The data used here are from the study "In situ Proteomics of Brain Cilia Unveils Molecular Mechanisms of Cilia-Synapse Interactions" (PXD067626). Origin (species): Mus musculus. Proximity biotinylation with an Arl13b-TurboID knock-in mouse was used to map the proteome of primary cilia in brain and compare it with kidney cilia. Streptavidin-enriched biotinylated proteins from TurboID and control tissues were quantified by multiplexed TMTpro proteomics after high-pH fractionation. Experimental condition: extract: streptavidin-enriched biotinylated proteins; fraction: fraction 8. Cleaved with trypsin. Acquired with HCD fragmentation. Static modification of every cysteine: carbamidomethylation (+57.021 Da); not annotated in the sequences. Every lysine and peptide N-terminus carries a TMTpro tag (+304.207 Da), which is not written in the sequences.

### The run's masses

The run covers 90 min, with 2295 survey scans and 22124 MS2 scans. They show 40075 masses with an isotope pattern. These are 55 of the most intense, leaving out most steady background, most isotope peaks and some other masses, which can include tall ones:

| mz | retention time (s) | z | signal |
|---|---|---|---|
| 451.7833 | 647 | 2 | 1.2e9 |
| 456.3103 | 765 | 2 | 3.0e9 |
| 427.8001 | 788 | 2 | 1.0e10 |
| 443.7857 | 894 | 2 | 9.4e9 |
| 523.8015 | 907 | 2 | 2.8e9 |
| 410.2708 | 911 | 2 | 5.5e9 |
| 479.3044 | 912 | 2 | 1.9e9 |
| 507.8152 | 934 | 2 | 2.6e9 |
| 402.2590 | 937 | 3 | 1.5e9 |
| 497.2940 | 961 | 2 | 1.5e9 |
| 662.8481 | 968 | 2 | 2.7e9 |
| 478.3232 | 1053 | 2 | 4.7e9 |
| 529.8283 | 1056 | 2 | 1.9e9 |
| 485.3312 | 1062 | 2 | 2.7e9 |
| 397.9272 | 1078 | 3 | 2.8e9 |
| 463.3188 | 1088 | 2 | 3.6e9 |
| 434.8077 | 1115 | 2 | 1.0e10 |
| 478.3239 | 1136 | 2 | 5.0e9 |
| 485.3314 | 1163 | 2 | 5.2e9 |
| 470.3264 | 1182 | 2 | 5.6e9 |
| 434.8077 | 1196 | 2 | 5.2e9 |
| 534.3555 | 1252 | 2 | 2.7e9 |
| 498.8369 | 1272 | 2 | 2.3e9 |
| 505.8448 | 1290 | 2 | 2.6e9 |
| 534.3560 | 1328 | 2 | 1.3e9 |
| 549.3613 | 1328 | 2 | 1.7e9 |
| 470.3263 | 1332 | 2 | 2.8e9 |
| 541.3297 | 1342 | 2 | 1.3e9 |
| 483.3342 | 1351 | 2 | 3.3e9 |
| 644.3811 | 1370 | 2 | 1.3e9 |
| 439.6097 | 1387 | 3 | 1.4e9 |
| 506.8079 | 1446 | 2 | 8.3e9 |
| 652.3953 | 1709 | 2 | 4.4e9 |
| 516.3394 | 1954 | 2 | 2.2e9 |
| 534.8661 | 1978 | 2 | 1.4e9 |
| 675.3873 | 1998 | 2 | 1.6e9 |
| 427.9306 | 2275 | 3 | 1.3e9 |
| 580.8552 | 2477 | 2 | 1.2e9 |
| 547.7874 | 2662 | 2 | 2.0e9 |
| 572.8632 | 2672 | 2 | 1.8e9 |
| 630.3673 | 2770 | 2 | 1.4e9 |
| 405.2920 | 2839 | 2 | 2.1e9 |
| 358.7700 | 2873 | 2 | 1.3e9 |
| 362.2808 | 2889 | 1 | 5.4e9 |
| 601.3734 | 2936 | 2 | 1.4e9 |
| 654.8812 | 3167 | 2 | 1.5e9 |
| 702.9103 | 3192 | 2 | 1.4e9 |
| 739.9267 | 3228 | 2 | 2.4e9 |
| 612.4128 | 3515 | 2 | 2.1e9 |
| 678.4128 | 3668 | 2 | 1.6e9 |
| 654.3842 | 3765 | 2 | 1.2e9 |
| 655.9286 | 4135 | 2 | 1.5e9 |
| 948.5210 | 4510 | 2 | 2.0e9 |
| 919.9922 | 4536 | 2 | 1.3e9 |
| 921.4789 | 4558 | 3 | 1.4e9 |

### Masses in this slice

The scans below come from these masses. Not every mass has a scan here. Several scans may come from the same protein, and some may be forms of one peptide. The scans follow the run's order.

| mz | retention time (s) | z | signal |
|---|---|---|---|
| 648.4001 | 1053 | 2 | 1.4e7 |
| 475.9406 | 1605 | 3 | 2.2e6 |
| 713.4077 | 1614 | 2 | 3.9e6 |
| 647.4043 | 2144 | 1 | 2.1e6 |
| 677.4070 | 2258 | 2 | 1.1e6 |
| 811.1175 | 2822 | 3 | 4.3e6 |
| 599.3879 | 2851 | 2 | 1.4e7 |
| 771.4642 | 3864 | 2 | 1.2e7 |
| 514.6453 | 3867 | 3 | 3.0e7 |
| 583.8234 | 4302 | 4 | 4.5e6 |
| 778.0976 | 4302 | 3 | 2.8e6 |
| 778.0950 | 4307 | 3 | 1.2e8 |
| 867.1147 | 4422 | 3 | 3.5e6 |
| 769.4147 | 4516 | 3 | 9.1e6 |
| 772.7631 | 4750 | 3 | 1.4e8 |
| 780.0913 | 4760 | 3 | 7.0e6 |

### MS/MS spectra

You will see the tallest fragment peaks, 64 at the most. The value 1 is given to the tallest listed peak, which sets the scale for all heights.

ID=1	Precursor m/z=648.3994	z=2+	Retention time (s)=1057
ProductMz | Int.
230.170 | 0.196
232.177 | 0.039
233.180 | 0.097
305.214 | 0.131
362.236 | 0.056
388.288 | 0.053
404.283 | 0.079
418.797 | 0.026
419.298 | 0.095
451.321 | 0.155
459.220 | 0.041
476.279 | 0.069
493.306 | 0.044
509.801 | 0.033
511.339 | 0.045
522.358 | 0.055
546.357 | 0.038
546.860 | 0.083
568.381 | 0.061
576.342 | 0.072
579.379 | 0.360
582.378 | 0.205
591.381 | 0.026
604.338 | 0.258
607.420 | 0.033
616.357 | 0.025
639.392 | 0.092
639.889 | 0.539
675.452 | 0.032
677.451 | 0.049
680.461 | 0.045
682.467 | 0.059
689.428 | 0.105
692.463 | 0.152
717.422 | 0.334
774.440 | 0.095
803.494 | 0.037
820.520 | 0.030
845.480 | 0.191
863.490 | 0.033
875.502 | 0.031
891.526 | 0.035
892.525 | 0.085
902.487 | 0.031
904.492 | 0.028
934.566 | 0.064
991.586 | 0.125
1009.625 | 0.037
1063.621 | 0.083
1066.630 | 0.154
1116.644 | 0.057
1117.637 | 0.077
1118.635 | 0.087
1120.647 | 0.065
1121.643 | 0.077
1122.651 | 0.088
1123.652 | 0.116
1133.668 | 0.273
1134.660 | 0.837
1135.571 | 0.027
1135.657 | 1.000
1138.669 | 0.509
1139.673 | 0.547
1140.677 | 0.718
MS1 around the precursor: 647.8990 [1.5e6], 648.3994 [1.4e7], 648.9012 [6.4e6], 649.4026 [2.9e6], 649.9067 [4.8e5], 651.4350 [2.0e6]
Marked peaks:
451.321	y1+
522.358	y2+
579.379	y3+
692.463	y4+
820.520	y5+
934.566	y6+
362.236	b1+
476.279	b2+
604.338	b3+
717.422	b4+
774.440	b5+
845.480	b6+
803.494	y5-NH3+
576.342	a3+
689.428	a4+
639.392	parent-H2O++
639.889	parent-NH3++
305.214	intact tag
Shortlist: {"GNQIGAK": "99%"}
Source protein: Tubulin beta-2A chain (Tubb2a, Q7TMM9) (or a close relative)

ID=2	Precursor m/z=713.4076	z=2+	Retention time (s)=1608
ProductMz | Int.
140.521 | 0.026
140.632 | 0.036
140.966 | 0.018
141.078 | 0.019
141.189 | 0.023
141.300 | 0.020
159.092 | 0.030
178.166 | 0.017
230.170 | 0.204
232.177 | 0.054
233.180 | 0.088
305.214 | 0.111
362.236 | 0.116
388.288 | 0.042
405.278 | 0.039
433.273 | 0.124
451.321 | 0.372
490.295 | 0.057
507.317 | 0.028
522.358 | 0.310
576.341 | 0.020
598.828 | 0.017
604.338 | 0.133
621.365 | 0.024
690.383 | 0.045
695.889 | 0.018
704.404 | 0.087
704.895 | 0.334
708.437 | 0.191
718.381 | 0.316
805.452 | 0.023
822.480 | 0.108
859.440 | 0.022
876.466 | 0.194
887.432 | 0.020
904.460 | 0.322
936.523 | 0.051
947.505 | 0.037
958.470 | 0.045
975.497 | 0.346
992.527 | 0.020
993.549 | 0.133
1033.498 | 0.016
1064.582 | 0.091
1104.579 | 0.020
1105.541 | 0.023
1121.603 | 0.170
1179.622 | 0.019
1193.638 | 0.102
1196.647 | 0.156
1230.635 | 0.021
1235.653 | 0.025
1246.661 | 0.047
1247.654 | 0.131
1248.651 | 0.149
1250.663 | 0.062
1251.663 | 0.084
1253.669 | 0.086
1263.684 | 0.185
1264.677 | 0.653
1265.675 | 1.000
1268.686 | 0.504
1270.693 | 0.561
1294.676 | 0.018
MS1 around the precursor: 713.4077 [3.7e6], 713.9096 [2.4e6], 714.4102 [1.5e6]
Marked peaks:
451.321	y1+
522.358	y2+
708.437	y3+
822.480	y4+
936.523	y5+
993.549	y6+
1064.582	y7+
362.236	b1+
433.273	b2+
490.295	b3+
604.338	b4+
718.381	b5+
904.460	b6+
975.497	b7+
805.452	y4-NH3+
887.432	b6-NH3+
958.470	b7-NH3+
405.278	a2+
576.341	a4+
690.383	a5+
876.466	a6+
947.505	a7+
704.404	parent-H2O++
704.895	parent-NH3++
159.092	immonium W
305.214	intact tag
Shortlist: {"GAGNNWAK": "99%"}
Source protein: Tubulin beta-2A chain (Tubb2a, Q7TMM9) (or a close relative)

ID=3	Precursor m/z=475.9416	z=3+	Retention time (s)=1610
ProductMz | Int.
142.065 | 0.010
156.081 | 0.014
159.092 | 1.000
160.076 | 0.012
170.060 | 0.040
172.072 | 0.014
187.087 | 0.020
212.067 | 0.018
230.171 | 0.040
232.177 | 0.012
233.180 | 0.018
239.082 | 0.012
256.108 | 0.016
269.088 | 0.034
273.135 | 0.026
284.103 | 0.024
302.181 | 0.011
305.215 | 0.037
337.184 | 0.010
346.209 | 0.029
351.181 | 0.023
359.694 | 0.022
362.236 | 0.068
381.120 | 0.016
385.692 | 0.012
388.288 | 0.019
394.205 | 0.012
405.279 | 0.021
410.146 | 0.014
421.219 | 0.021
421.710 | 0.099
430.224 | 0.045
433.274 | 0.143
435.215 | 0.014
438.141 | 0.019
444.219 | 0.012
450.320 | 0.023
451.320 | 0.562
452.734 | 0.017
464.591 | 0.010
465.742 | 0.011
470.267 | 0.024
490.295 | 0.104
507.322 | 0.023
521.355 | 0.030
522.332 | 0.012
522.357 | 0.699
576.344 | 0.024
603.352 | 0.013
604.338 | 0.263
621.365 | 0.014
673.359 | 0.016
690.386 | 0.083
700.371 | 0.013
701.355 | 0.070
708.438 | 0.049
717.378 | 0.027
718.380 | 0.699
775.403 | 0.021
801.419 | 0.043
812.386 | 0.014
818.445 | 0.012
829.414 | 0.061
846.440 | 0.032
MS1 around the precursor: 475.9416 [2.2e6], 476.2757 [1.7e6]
The same neutral mass as scan 2, in a different charge state and at about the same time. The peaks in common include that scan's b1+, b2+, b3+, b4+, b5+, y1+, y2+ and y3+.
Marked peaks:
451.320	y1+
522.357	y2+
708.438	y3+
362.236	b1+
433.274	b2+
490.295	b3+
604.338	b4+
718.380	b5+
346.209	y3-NH3++
700.371	b5-H2O+
701.355	b5-NH3+
405.279	a2+
576.344	a4+
690.386	a5+
470.267	parent-NH3+++
172.072	internal-GN
159.092	immonium W
305.215	intact tag
Shortlist: {"GAGNNWAK": "99%"}
Source protein: Tubulin beta-2A chain (Tubb2a, Q7TMM9) (or a close relative)

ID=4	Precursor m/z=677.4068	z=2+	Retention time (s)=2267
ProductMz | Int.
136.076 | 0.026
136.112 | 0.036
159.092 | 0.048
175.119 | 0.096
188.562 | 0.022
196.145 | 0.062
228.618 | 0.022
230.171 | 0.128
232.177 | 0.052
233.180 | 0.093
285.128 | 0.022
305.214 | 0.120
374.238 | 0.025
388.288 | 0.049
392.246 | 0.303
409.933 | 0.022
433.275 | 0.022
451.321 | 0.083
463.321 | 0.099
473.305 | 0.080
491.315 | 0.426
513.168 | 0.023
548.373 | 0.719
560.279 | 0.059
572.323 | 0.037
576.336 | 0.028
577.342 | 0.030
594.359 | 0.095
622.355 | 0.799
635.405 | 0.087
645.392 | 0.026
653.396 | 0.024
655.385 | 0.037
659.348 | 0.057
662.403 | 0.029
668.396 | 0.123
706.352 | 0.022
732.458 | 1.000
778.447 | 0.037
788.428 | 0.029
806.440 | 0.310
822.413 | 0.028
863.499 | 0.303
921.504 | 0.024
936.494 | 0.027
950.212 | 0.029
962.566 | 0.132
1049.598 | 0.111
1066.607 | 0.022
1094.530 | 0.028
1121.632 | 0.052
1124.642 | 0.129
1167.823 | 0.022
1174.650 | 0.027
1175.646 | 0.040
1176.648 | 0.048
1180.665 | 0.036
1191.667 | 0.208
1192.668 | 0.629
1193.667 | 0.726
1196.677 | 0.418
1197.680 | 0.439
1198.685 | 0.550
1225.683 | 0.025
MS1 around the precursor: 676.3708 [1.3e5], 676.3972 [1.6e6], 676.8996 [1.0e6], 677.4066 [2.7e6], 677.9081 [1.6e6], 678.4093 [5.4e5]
Marked peaks:
451.321	y1+
548.373	y2+
635.405	y3+
732.458	y4+
863.499	y5+
962.566	y6+
392.246	b1+
491.315	b2+
622.355	b3+
806.440	b5+
473.305	b2-H2O+
788.428	b5-H2O+
463.321	a2+
594.359	a3+
778.447	a5+
668.396	parent-H2O++
305.214	intact tag
Shortlist: {"SVMPSPK": "99%"}
Source protein: Tubulin beta-2A chain (Tubb2a, Q7TMM9) (or a close relative)

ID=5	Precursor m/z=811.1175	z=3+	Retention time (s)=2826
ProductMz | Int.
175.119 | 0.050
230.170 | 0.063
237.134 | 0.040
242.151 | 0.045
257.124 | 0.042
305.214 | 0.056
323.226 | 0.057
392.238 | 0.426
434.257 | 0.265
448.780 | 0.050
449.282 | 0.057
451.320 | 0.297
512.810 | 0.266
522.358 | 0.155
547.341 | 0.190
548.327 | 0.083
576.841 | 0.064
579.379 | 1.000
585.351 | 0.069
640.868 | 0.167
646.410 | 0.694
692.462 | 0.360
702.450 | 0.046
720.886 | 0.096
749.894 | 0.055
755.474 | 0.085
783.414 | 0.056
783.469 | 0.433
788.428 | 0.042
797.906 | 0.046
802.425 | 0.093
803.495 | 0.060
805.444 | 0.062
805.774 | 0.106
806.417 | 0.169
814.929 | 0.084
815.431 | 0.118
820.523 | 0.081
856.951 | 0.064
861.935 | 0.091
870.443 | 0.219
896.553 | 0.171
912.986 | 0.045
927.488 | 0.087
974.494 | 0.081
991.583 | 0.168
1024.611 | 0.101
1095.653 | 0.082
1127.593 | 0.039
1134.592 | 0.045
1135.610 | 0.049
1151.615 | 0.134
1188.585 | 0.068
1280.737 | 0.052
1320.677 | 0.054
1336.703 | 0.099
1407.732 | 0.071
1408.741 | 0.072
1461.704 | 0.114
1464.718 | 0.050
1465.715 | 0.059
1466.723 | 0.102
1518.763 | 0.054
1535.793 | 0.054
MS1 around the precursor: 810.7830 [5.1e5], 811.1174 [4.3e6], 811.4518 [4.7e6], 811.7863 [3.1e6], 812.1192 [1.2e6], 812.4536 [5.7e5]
Marked peaks:
451.320	y1+
522.358	y2+
579.379	y3+
692.462	y4+
820.523	y5+
991.583	y7+
1151.615	y8+
1336.703	y10+
1407.732	y11+
1535.793	y12+
434.257	b1+
547.341	b2+
646.410	b3+
783.469	b4+
392.238	b4++
896.553	b5+
448.780	b5++
1024.611	b6+
512.810	b6++
1095.653	b7+
548.327	b7++
576.841	b8++
1280.737	b9+
640.868	b9++
720.886	b10++
806.417	b12++
870.443	b13++
803.495	y5-NH3+
1134.592	y8-NH3+
1518.763	y12-NH3+
797.906	b12-NH3++
861.935	b13-NH3++
755.474	a4+
805.444	parent-NH3+++
237.134	internal-VH
242.151	internal-IQ
257.124	internal-QAG
305.214	intact tag
449.282	b5++ isotope
805.774	parent-NH3+++ isotope
1408.741	y11+ isotope
Shortlist: {"EIVHIQAGQCGNQIGAK": "50%", "EIVHLQAGQCGNQIGAK": "50%"}
I/L variants: identical fragment masses.
Source protein: Tubulin beta-2A chain (Tubb2a, Q7TMM9) (or a close relative)

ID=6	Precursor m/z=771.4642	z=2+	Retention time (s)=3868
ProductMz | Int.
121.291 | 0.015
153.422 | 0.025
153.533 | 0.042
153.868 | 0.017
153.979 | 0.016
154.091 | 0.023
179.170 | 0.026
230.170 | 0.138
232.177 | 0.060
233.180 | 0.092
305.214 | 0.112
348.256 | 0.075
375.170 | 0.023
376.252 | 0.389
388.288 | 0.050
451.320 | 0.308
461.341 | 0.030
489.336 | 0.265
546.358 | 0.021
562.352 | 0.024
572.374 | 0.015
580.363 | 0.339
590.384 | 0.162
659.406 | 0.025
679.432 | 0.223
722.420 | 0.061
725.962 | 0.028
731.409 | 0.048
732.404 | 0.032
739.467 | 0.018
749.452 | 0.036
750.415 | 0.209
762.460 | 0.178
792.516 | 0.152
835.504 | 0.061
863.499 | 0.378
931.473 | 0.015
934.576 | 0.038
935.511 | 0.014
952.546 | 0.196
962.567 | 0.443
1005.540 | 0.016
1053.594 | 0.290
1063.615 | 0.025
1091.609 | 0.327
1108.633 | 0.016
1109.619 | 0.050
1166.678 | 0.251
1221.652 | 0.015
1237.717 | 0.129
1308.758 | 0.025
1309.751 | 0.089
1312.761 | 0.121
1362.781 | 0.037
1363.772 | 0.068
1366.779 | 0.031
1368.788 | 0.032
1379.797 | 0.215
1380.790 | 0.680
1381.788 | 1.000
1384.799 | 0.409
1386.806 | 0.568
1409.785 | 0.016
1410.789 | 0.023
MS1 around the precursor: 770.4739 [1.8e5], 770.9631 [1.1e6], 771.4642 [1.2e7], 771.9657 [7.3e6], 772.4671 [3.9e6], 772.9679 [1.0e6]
Marked peaks:
451.320	y1+
580.363	y2+
679.432	y3+
792.516	y4+
952.546	y5+
1053.594	y6+
1166.678	y7+
376.252	b1+
489.336	b2+
590.384	b3+
750.415	b4+
863.499	b5+
962.567	b6+
1091.609	b7+
562.352	y2-H2O+
935.511	y5-NH3+
572.374	b3-H2O+
732.404	b4-H2O+
348.256	a1+
461.341	a2+
722.420	a4+
835.504	a5+
934.576	a6+
1063.615	a7+
762.460	parent-H2O++
375.170	internal-LTC
305.214	intact tag
Shortlist: {"ALTCLVEK": "99%"}
Source protein: Sarcoplasmic/endoplasmic reticulum calcium ATPase 2 (Atp2a2, O55143) (or a close relative)

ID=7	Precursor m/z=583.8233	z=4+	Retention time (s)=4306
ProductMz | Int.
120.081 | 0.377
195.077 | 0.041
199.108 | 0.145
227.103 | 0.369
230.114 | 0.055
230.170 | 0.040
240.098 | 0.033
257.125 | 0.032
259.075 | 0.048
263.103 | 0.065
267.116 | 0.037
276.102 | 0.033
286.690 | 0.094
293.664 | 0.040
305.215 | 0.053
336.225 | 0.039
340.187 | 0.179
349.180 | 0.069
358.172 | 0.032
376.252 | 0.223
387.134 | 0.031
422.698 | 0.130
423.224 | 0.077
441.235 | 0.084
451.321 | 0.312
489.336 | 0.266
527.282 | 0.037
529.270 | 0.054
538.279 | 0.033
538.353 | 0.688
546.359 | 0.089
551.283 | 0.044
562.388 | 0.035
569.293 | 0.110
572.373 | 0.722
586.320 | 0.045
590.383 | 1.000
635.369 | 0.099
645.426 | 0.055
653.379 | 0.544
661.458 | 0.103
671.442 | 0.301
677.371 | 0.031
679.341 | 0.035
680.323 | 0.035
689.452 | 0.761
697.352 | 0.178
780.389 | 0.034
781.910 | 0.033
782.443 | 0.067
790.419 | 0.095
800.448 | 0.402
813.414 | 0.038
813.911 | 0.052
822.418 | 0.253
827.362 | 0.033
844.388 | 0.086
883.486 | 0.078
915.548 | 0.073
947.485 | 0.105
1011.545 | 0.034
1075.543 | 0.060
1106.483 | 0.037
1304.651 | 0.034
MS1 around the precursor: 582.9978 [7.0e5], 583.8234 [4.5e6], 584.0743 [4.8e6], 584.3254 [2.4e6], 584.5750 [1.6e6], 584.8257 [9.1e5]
Marked peaks:
451.321	y1+
538.353	y2+
653.379	y3+
800.448	y4+
947.485	y5+
1075.543	y6+
538.279	y6++
1304.651	y8+
822.418	y11++
376.252	b1+
489.336	b2+
590.383	b3+
689.452	b4+
915.548	b6+
635.369	y3-H2O+
782.443	y4-H2O+
883.486	y5-CH4SO+
1011.545	y6-CH4SO+
529.270	y6-H2O++
790.419	y11-CH4SO++
813.414	y11-H2O++
813.911	y11-NH3++
572.373	b3-H2O+
671.442	b4-H2O+
562.388	a3+
661.458	a4+
199.108	internal-PE-CO
227.103	internal-PE
230.114	internal-TQ
257.125	internal-QQ
263.103	internal-FD
276.102	internal-QM(+15.99)
340.187	internal-PEL
358.172	internal-TQQ
441.235	internal-PELT
569.293	internal-PELTQ
697.352	internal-PELTQQ
120.081	immonium F
305.215	intact tag
Shortlist: {"ALTVPELTQQM(+15.99)FDSK": "99%"}
Source protein: Tubulin beta-2A chain (Tubb2a, Q7TMM9) (or a close relative)

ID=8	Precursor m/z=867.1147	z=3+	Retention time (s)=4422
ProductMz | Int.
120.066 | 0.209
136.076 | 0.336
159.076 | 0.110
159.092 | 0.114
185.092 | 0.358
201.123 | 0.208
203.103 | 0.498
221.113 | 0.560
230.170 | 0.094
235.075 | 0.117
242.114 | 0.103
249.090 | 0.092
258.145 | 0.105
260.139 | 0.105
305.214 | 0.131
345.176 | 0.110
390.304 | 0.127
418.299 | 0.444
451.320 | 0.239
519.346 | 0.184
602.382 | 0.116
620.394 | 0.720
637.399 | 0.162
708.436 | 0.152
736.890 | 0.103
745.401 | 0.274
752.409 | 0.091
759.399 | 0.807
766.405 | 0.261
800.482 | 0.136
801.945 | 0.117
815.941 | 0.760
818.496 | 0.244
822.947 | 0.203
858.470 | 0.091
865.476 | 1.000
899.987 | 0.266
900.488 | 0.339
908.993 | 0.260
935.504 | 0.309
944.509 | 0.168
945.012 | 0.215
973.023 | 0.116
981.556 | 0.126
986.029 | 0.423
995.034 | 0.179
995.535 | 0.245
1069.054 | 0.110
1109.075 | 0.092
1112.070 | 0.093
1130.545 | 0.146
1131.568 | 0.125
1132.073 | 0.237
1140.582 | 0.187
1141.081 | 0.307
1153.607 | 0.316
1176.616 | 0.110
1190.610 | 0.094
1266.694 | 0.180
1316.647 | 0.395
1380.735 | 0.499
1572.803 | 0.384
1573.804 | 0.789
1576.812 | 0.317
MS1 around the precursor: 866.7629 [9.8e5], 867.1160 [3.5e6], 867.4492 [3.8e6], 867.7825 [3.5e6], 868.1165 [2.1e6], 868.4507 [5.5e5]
Marked peaks:
120.066	y1+
221.113	y2+
418.299	b1+
519.346	b2+
620.394	b3+
818.496	b5+
981.556	b6+
1153.607	b8+
1266.694	b9+
1380.735	b10+
759.399	b11++
815.941	b12++
865.476	b13++
908.993	b14++
944.509	b15++
995.034	b16++
1112.070	b18++
1140.582	b19++
203.103	y2-H2O+
602.382	b3-H2O+
800.482	b5-H2O+
899.987	b14-H2O++
935.504	b15-H2O++
986.029	b16-H2O++
1131.568	b19-H2O++
1132.073	b19-NH3++
390.304	a1+
159.076	internal-SA
201.123	internal-VT
235.075	internal-M(+15.99)S
249.090	internal-TM(+15.99)
258.145	internal-VSA
345.176	internal-SGVT
136.076	immonium Y
305.214	intact tag
900.488	b14-H2O++ isotope
945.012	b15++ isotope
995.535	b16++ isotope
1141.081	b19++ isotope
Shortlist: {"LTTPTYGDLNHLVSATM(+15.99)SGVTT": "99%"}
Source protein: Tubulin beta-2A chain (Tubb2a, Q7TMM9) (or a close relative)

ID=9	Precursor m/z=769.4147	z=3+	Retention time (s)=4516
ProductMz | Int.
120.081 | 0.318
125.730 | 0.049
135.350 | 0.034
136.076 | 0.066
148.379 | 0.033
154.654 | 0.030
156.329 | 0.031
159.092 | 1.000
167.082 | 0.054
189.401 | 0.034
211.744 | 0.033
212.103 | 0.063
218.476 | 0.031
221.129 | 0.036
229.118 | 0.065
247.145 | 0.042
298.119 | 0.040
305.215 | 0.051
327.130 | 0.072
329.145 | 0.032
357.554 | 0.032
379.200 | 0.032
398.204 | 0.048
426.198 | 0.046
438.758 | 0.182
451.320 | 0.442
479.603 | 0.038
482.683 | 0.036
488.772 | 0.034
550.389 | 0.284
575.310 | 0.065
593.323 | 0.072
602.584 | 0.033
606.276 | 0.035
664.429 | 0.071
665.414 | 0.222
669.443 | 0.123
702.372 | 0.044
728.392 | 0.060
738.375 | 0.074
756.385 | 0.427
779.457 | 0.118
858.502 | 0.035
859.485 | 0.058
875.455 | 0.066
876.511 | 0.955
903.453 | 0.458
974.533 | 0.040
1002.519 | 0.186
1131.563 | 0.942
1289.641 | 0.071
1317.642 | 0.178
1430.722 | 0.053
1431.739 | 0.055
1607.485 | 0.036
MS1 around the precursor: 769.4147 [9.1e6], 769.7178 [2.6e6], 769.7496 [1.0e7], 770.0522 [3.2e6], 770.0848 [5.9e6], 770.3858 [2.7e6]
Marked peaks:
451.320	y1+
550.389	y2+
665.414	y3+
779.457	y4+
876.511	y5+
438.758	y5++
593.323	b3+
756.385	b4+
903.453	b5+
1002.519	b6+
1131.563	b7+
1317.642	b8+
1430.722	b9+
859.485	y5-NH3+
575.310	b3-H2O+
738.375	b4-H2O+
728.392	a4+
875.455	a5+
1289.641	a8+
212.103	internal-PN
229.118	internal-VE
247.145	internal-FV
327.130	internal-PNN(+0.98)
329.145	internal-NN(+0.98)V
426.198	internal-PNN(+0.98)V
120.081	immonium F
136.076	immonium Y
159.092	immonium W
305.215	intact tag
Shortlist: {"NSSYFVEWIPNN(+0.98)VK": "75%", "NSSYFVEWIPN(+0.98)NVK": "20%"}
Too few site-determining ions to place the modification firmly.
Source protein: Tubulin beta-2A chain (Tubb2a, Q7TMM9) (or a close relative)

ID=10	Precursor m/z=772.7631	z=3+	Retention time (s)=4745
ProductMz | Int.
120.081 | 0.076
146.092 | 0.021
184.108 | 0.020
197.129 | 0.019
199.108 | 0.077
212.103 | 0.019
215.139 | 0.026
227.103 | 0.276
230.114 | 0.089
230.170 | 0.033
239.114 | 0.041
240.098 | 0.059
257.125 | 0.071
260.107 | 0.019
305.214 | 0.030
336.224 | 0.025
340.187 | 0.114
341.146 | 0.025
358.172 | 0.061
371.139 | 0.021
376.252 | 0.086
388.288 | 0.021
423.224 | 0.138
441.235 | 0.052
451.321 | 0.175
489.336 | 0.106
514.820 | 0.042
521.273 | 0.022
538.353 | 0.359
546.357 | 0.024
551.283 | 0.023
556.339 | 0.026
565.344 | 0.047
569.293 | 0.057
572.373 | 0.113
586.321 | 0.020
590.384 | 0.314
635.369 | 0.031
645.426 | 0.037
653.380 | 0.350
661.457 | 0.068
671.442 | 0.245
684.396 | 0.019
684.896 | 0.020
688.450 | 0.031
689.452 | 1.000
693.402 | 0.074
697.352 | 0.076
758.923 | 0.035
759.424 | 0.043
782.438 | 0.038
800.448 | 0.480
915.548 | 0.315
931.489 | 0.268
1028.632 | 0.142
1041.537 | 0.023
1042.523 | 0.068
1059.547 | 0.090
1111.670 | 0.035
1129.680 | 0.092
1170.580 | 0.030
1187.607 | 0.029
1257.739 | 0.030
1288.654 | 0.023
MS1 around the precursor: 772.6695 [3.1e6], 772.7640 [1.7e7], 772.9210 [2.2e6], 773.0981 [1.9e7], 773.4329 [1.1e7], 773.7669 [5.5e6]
Relative to scan 7, the neutral mass is about 16.00 Da lighter. The peaks in common include scan 7's b2+, b3+, b4+, b6+, y1+, y2+, y3+ and y4+. Shifted by that mass: that scan's y5+ to 931.489, y6+ to 1059.547, y8+ to 1288.654.
Marked peaks:
451.321	y1+
538.353	y2+
653.380	y3+
800.448	y4+
931.489	y5+
1059.547	y6+
1187.607	y7+
1288.654	y8+
376.252	b1+
489.336	b2+
590.384	b3+
689.452	b4+
915.548	b6+
1028.632	b7+
1129.680	b8+
1257.739	b9+
635.369	y3-H2O+
782.438	y4-H2O+
1041.537	y6-H2O+
1042.523	y6-NH3+
521.273	y6-H2O++
1170.580	y7-NH3+
572.373	b3-H2O+
671.442	b4-H2O+
1111.670	b8-H2O+
661.457	a4+
197.129	internal-VP
199.108	internal-PE-CO
212.103	internal-TQ-H2O
215.139	internal-LT
227.103	internal-PE
230.114	internal-TQ
257.125	internal-QQ
260.107	internal-QM
340.187	internal-PEL
358.172	internal-TQQ
441.235	internal-PELT
569.293	internal-PELTQ
697.352	internal-PELTQQ
120.081	immonium F
305.214	intact tag
Shortlist: {"ALTVPELTQQMFDSK": "99%"}
Source protein: Tubulin beta-2A chain (Tubb2a, Q7TMM9) (or a close relative)

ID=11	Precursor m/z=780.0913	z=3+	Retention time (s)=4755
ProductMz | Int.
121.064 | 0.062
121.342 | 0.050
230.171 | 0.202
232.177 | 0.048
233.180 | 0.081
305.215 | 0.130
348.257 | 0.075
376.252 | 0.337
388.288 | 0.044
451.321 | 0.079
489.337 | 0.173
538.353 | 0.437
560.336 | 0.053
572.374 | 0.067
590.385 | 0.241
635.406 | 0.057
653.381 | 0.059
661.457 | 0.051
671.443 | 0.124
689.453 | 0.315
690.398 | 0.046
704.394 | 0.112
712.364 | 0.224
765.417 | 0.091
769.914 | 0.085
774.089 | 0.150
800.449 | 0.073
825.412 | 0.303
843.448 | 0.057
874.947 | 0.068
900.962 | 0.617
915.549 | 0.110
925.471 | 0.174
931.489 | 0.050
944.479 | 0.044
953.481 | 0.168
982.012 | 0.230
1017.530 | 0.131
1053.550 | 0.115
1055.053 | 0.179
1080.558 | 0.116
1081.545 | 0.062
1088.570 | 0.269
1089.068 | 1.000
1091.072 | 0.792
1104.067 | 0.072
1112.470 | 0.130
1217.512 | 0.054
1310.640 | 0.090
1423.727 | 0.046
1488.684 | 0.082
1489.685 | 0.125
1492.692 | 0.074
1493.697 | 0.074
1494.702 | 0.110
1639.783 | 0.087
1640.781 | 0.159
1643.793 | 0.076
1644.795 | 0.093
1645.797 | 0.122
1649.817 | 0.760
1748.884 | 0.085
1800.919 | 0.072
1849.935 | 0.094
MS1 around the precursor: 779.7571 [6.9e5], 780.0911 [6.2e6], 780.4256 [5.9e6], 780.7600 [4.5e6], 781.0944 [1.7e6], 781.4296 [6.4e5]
Marked peaks: -
Shortlist: no confident match

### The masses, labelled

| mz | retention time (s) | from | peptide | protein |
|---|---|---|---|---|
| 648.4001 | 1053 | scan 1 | GNQIGAK | Tubb2a (or a close relative) |
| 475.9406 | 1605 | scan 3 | GAGNNWAK | Tubb2a (or a close relative) |
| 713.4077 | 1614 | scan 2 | GAGNNWAK | Tubb2a (or a close relative) |
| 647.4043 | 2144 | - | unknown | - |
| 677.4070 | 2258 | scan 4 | SVMPSPK | Tubb2a (or a close relative) |
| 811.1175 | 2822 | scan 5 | EIVHIQAGQCGNQIGAK (I or L uncertain) | Tubb2a (or a close relative) |
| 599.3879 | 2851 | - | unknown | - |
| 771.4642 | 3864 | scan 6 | ALTCLVEK | Atp2a2 (or a close relative) |
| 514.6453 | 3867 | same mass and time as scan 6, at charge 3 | ALTCLVEK | Atp2a2 (or a close relative) |
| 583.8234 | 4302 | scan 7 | ALTVPELTQQM(+15.99)FDSK | Tubb2a (or a close relative) |
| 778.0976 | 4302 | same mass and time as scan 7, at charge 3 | ALTVPELTQQM(+15.99)FDSK | Tubb2a (or a close relative) |
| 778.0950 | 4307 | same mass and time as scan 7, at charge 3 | ALTVPELTQQM(+15.99)FDSK | Tubb2a (or a close relative) |
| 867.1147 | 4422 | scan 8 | LTTPTYGDLNHLVSATM(+15.99)SGVTT | Tubb2a (or a close relative) |
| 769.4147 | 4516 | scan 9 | NSSYFVEWIPNN(+0.98)VK (site uncertain) | Tubb2a (or a close relative) |
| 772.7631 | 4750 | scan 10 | ALTVPELTQQMFDSK | Tubb2a (or a close relative) |
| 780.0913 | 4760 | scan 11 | unknown | - |

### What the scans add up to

- Scans 1, 2, 3, 4, 5, 7, 8, 9 and 10: 7 peptides of Tubulin beta-2A chain (Tubb2a, Q7TMM9). These scans cover residues 3-19, 96-103, 168-174, 217-238, 283-297 and 337-350 of its 445 residues. Each could also come from a close relative.